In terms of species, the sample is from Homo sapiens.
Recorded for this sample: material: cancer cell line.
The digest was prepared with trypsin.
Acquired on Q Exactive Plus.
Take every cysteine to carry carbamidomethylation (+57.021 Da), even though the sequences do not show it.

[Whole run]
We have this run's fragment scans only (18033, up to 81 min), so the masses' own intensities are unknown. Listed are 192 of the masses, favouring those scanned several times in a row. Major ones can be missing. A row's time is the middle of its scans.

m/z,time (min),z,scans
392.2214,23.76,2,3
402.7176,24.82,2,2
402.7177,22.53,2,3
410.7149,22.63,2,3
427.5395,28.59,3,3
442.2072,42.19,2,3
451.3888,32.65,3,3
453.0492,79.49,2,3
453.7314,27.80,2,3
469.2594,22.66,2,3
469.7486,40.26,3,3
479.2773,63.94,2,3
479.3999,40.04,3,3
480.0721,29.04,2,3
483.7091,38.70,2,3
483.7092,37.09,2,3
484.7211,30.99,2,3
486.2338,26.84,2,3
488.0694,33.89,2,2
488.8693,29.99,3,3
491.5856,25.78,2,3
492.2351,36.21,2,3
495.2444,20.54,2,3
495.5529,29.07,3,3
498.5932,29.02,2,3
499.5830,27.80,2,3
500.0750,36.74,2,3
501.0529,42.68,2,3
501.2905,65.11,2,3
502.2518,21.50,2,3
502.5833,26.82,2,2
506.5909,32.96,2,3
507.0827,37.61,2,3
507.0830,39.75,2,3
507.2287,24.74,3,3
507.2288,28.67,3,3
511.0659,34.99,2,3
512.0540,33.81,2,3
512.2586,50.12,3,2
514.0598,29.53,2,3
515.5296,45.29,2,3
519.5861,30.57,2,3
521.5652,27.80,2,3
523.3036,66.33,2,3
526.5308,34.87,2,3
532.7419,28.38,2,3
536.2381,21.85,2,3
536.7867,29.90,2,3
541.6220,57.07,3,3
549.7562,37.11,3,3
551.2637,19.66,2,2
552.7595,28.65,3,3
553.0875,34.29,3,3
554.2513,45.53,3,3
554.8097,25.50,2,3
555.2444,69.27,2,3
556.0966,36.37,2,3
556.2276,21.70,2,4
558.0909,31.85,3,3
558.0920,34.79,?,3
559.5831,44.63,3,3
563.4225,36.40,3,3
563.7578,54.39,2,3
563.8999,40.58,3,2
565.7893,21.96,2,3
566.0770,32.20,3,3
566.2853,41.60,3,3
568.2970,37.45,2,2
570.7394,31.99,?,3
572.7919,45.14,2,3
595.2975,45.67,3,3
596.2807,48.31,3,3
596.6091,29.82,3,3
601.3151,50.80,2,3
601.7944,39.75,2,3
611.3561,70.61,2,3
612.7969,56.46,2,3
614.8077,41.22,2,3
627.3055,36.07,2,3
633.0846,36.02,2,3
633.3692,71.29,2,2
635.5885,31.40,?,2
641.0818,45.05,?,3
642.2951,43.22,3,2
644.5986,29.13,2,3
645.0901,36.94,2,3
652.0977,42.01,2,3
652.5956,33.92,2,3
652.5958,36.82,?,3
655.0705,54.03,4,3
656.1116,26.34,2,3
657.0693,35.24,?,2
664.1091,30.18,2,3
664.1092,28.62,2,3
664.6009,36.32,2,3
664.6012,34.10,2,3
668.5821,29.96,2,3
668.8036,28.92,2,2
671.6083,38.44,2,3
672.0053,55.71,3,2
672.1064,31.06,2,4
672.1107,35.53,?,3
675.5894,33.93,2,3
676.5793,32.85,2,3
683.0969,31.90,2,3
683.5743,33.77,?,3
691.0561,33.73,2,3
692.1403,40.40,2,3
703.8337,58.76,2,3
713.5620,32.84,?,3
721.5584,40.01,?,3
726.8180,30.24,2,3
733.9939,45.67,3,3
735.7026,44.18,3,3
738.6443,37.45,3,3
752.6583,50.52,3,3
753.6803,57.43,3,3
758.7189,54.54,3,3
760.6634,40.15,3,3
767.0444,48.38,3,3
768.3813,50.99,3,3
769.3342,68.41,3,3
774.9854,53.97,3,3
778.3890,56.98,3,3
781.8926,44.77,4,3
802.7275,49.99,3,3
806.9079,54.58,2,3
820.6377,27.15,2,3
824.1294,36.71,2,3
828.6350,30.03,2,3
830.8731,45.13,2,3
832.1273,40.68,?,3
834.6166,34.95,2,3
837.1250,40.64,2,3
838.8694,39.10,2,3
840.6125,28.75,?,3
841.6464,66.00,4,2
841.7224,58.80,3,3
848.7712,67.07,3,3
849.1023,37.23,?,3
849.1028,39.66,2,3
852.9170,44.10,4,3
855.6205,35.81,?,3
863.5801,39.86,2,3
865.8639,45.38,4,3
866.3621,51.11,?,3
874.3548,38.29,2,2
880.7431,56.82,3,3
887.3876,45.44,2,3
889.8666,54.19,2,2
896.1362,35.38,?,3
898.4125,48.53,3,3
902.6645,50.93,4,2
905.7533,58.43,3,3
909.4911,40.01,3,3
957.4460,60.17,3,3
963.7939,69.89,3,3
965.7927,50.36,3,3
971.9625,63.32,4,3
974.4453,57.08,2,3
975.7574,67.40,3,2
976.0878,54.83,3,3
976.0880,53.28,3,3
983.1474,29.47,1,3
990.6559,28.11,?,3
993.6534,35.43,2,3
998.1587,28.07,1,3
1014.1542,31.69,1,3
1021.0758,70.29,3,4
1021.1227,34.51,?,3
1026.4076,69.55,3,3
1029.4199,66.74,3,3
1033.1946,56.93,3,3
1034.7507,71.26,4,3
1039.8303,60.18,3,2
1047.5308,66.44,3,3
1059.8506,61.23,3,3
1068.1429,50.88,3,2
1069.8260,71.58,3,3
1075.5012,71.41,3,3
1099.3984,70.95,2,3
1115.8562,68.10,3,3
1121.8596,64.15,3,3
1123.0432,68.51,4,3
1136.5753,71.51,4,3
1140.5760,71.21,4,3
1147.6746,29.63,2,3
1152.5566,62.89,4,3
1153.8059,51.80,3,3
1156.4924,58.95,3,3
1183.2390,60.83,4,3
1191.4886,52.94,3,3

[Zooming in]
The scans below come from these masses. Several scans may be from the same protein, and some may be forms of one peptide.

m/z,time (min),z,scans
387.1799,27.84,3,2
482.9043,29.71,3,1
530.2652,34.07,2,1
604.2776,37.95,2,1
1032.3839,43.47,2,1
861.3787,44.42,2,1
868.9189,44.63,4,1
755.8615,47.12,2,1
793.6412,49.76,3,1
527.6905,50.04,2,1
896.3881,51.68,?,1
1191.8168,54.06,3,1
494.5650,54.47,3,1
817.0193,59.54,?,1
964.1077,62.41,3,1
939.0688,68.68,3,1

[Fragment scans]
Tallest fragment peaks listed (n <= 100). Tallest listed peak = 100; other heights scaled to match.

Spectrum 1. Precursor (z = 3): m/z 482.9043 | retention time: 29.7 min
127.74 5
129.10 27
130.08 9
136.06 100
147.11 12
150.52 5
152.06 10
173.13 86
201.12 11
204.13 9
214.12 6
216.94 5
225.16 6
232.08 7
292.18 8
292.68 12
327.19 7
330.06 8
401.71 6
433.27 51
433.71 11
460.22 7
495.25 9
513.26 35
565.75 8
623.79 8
Identified fragments: y1 = 147.11; y2 = 204.13; y5 = 513.26; y8^2 = 460.22; y11^2 = 623.79; b2 = 201.12; y1-H2O = 129.10; y1-NH3 = 130.08; y5-H2O = 495.25; y10-NH3^2 = 565.75; a2 = 173.13; int VN = 214.12
Call: SLVNNPKT(ph)PPDGK (90%)

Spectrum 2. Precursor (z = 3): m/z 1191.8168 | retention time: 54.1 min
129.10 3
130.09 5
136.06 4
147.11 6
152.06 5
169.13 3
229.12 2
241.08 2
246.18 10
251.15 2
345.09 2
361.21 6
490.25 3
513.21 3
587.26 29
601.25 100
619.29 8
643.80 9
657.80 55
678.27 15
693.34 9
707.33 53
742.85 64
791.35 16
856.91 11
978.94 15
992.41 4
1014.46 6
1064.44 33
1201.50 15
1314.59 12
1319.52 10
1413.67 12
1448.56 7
Identified fragments: no ion series assigned
Call: none found

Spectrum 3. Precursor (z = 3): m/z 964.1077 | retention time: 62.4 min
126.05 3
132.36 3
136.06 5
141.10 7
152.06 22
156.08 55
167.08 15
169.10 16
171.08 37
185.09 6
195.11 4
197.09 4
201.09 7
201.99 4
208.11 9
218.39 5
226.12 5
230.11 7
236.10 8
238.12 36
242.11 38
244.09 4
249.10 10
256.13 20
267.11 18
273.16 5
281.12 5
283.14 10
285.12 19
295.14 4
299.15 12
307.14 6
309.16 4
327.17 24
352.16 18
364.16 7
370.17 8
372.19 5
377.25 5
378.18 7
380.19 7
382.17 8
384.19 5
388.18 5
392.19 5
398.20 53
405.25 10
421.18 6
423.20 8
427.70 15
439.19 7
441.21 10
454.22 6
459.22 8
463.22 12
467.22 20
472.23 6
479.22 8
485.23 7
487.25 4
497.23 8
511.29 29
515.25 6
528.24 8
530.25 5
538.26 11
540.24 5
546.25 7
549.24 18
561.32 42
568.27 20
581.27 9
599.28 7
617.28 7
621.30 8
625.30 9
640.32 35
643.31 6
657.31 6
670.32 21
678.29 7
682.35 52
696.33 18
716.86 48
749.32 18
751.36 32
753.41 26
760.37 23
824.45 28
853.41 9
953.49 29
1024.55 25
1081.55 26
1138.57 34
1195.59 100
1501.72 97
Identified fragments: y1 = 156.08; y2 = 285.12; y3 = 398.20; y4 = 511.29; y5 = 640.32; y6 = 753.41; y7 = 824.45; y8 = 953.49; y10 = 1081.55; y11 = 1138.57; y12 = 1195.59; y14^2 = 682.35; b6 = 515.25; b8 = 657.31; y2-H2O = 267.11; y3-H2O = 380.19; y15-H3PO4^2 = 716.86; y16-H3PO4^2 = 760.37; b2-H2O = 171.08; b3-H2O = 242.11; b6-H2O = 497.23; b7-H2O = 568.27; a6 = 487.25; int AP-CO = 141.10; int PS-H2O = 167.08; int AP = 169.10; int PS = 185.09; int AE = 201.09; int PAG = 226.12; int SAA = 230.11; int APS-H2O = 238.12; int APS = 256.13; int PAGG = 283.14; int APSA = 327.17; int PSAAAS = 485.23
Call: STAPSAAASASASAAASS(ph)PAGGGAEALELLEH (80%); or STAPSAAASASASAAAS(ph)SPAGGGAEALELLEH (5%); or STAPSAAAS(ph)ASASAAASSPAGGGAEALELLEH (5%)
Localization is not certain.

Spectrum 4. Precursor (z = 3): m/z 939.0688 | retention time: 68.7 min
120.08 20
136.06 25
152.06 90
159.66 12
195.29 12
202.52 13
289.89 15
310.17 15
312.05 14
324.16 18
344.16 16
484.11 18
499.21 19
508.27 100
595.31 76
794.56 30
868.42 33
Identified fragments: y4 = 508.27; y5 = 595.31; y7 = 868.42; b4 = 484.11; b5-H3PO4 = 499.21; imm(F) = 120.08
Call: S(ph)NSDITISELDVDSFDECISPTYK (50%); or SNS(ph)DITISELDVDSFDECISPTYK (30%); or something else (20%)
Localization is not certain.

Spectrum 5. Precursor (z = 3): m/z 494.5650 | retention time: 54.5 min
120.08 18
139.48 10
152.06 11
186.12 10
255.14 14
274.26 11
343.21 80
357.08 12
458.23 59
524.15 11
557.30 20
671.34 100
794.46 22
Identified fragments: y3 = 343.21; y4 = 458.23; y5 = 557.30; y6 = 671.34; y2-NH3 = 255.14
Call: AMS(ph)LNTLNVDAPR (70%); or AMSLNT(ph)LNVDAPR (20%)
Localization is not certain.

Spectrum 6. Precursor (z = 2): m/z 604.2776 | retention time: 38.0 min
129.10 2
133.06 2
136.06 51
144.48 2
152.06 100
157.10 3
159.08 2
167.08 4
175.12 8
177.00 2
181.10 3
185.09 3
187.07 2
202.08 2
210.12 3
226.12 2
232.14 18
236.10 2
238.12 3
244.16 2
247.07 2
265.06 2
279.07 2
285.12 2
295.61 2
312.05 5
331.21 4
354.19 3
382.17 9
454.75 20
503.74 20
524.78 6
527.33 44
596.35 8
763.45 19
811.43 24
Identified fragments: no ion series assigned
Call: unknown

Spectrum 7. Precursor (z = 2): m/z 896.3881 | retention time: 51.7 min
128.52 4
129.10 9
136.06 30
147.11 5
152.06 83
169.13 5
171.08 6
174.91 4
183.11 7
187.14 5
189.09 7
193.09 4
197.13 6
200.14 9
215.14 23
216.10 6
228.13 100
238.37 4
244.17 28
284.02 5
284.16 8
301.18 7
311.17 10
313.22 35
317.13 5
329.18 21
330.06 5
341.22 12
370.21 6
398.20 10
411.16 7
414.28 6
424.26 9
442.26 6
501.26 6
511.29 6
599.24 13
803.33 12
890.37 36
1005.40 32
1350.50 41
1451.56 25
Identified fragments: y1 = 147.11; y2 = 244.17; y3 = 411.16; y5 = 599.24; y7 = 803.33; y8 = 890.37; y9 = 1005.40; y12 = 1350.50; y13 = 1451.56; b3 = 228.13; b4 = 341.22; b5 = 442.26; y1-H2O = 129.10; y5-H3PO4 = 501.26; b5-H2O = 424.26; b6-H2O = 511.29; a3 = 200.14; int TS-H2O = 171.08; int LT-CO = 187.14; int TS = 189.09; int LT-H2O = 197.13; int LT = 215.14
Call: GGLLTSEEDSGFSTS(ph)PK (95%)

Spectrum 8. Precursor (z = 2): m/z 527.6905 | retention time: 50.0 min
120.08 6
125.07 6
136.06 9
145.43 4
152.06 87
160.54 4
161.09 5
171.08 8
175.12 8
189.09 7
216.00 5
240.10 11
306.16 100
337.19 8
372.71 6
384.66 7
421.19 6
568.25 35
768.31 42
Identified fragments: y1 = 175.12; y2 = 306.16; y3 = 421.19; y4 = 568.25; b2 = 189.09; y6-H3PO4 = 768.31; y6-H3PO4^2 = 384.66; b2-H2O = 171.08; a2 = 161.09; imm(F) = 120.08
Call: STS(ph)MFDMR (98%)

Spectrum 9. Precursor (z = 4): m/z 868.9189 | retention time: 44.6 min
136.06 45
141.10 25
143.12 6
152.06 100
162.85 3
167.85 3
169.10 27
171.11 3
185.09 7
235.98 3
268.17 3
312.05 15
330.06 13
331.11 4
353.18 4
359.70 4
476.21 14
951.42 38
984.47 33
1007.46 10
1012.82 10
Identified fragments: y8 = 951.42; y8^2 = 476.21; b2 = 171.11; b3 = 268.17; a2 = 143.12
Call: AVPAPSPGPTHNS(ph)PELGRPPAAGVLAPDM(ox)SDKDK (30%); or AVPAPS(ph)PGPTHNSPELGRPPAAGVLAPDM(ox)SDKDK (25%); or something else (45%)
Localization is not certain.

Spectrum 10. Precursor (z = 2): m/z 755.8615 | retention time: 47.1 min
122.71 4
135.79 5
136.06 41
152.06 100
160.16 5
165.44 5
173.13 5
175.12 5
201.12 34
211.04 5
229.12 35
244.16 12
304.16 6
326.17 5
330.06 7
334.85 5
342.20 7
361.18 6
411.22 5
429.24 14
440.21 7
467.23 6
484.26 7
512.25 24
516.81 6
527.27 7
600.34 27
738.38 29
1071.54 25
Identified fragments: y1 = 175.12; y2 = 304.16; y5 = 600.34; b2 = 229.12; b3 = 342.20; b4 = 429.24; y10-H3PO4 = 1071.54; b4-H2O = 411.22; a2 = 201.12
Call: DLISLDSS(ph)PAKER (65%); or DLISLDS(ph)SPAKER (25%); or DLIS(ph)LDSSPAKER (5%)
Localization is not certain.

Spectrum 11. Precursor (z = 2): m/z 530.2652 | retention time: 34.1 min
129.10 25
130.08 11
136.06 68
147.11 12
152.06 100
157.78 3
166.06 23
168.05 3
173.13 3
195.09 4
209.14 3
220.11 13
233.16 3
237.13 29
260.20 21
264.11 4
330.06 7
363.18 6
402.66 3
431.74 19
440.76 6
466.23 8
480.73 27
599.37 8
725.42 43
Identified fragments: y1 = 147.11; y2 = 260.20; y5 = 599.37; y8^2 = 480.73; b2 = 237.13; y1-H2O = 129.10; y1-NH3 = 130.08; y7-H3PO4 = 725.42; y8-H3PO4^2 = 431.74; b4-H3PO4 = 363.18; a2 = 209.14
Call: VHGS(ph)PLELK (99%)

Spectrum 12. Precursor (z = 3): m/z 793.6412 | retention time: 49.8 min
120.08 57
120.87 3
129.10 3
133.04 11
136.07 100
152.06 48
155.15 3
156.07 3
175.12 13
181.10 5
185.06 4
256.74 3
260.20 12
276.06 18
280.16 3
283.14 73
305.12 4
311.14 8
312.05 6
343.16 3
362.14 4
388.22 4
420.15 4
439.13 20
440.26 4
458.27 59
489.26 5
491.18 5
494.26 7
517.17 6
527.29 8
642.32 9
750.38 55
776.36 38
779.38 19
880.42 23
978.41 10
Identified fragments: y1 = 175.12; y4 = 458.27; y8 = 978.41; b2 = 311.14; y4-H2O = 440.26; y5-H3PO4 = 527.29; y6-H3PO4 = 642.32; y6-NH3^2 = 362.14; y7-H3PO4 = 779.38; y8-H3PO4 = 880.42; a2 = 283.14; int CD = 276.06; int YCD = 439.13; imm(F) = 120.08; imm(C(cam)) = 133.04; imm(Y) = 136.07
Call: FYCDYCDTYLTHDS(ph)PSVR (90%)

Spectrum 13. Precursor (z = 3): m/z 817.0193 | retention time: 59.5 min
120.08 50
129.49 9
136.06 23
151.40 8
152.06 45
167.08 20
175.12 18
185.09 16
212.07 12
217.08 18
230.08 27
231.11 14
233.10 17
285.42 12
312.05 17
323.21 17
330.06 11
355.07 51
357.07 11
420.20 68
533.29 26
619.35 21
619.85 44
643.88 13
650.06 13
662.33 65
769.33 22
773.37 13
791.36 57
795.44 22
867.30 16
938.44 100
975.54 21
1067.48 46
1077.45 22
Identified fragments: y1 = 175.12; y3 = 420.20; y4 = 533.29; y5 = 662.33; y6 = 791.36; y7 = 938.44; y8 = 1067.48; y6-H2O = 773.37; b7-H2O = 867.30; b9-H2O = 1077.45; a2 = 233.10; int DT = 217.08; imm(F) = 120.08
Call: EMDTART(ph)PLSEAEFEEIMNR (50%); or EMDT(ph)ARTPLSEAEFEEIMNR (30%); or EMDTARTPLS(ph)EAEFEEIMNR (10%)
Localization is not certain.

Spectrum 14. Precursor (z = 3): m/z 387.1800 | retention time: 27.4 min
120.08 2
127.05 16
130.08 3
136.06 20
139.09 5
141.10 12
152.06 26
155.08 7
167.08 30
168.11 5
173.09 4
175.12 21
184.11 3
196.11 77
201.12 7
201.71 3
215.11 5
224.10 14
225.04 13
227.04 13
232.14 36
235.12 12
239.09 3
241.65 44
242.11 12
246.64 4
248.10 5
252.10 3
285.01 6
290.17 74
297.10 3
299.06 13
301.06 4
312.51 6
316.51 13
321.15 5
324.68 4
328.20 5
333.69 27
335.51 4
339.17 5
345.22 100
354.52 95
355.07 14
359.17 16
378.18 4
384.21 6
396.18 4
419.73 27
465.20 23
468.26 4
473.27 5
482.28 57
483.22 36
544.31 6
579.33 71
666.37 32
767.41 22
Identified fragments: y1 = 175.12; y2 = 232.14; y3 = 345.22; y4 = 482.28; y4^2 = 241.65; y5 = 579.33; y5^2 = 290.17; y6 = 666.37; y6^2 = 333.69; y7 = 767.41; y7^2 = 384.21; y8^2 = 419.73; y9^2 = 468.26; y9^3 = 312.51; y2-NH3 = 215.11; y3-NH3 = 328.20; y6-H2O^2 = 324.68; b2-H3PO4 = 127.05; b3-H3PO4 = 224.10; b6-H3PO4 = 483.22; b8-H3PO4^2 = 359.17; prec-H3PO4^3 = 354.52; int AT-H2O = 155.08; int AT = 173.09; int PH = 235.12
Call: GS(ph)PATSPHLGR (99%)

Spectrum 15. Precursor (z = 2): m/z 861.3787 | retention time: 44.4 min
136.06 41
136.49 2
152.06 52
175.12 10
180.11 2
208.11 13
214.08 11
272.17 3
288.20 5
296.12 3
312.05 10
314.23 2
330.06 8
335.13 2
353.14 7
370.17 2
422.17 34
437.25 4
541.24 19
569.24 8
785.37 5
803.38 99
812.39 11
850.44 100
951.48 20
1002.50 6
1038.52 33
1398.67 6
Identified fragments: y1 = 175.12; y3 = 437.25; y8 = 850.44; y9 = 951.48; y10 = 1038.52; b4 = 370.17; y14-H3PO4 = 1398.67; b2-H2O = 208.11; b3-NH3 = 296.12; b4-NH3 = 353.14; prec-H3PO4^2 = 812.39
Call: QPSGS(ph)FSTPGSATYVR (85%); or something else (15%)

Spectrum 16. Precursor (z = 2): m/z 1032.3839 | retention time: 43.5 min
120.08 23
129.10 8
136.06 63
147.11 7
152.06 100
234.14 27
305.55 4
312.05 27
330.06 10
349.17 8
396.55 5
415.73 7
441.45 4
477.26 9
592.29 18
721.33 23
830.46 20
Identified fragments: y1 = 147.11; y2 = 234.14; y3 = 349.17; y4 = 477.26; y5 = 592.29; y6 = 721.33; y1-H2O = 129.10; imm(F) = 120.08
Call: (pyro)-QSFDDNDS(ph)EELEDKDSK (65%); or (pyro)-QS(ph)FDDNDSEELEDKDSK (25%)
Localization is not certain.

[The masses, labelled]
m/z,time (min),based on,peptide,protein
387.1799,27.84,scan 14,GS(ph)PATSPHLGR,RIN1
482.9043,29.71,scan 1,SLVNNPKT(ph)PPDGK,RESF1
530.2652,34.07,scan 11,VHGS(ph)PLELK,LIMCH1
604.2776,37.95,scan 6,unknown,-
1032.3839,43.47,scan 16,(pyro)-QSFDDNDS(ph)EELEDKDSK (site uncertain),EIF5B
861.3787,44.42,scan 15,QPSGS(ph)FSTPGSATYVR,SIPA1L3
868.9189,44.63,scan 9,AVPAPSPGPTHNS(ph)PELGRPPAAGVLAPDM(ox)SDKDK (only a guess),"FAM83H, if the peptide is right"
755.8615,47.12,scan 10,DLISLDSS(ph)PAKER (site uncertain),SOX13
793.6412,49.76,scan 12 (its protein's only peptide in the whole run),FYCDYCDTYLTHDS(ph)PSVR,SNRPC (rests on one peptide)
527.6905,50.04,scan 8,STS(ph)MFDMR,LIMCH1
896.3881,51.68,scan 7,GGLLTSEEDSGFSTS(ph)PK,ZNF148
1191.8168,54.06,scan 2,unknown,-
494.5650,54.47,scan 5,AMS(ph)LNTLNVDAPR (site uncertain),KLC3
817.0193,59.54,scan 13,EMDTART(ph)PLSEAEFEEIMNR (site uncertain),CPSF6
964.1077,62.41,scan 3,STAPSAAASASASAAASS(ph)PAGGGAEALELLEH (site uncertain),TRIM28
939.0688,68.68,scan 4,S(ph)NSDITISELDVDSFDECISPTYK (uncertain),"SIPA1L1, if the peptide is right"

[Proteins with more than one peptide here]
- Scans 8 and 11: 2 peptides of LIM and calponin homology domains-containing protein 1 (LIMCH1, Q9UPQ0). These scans cover residues 325-332 and 598-606 of its 1083 residues.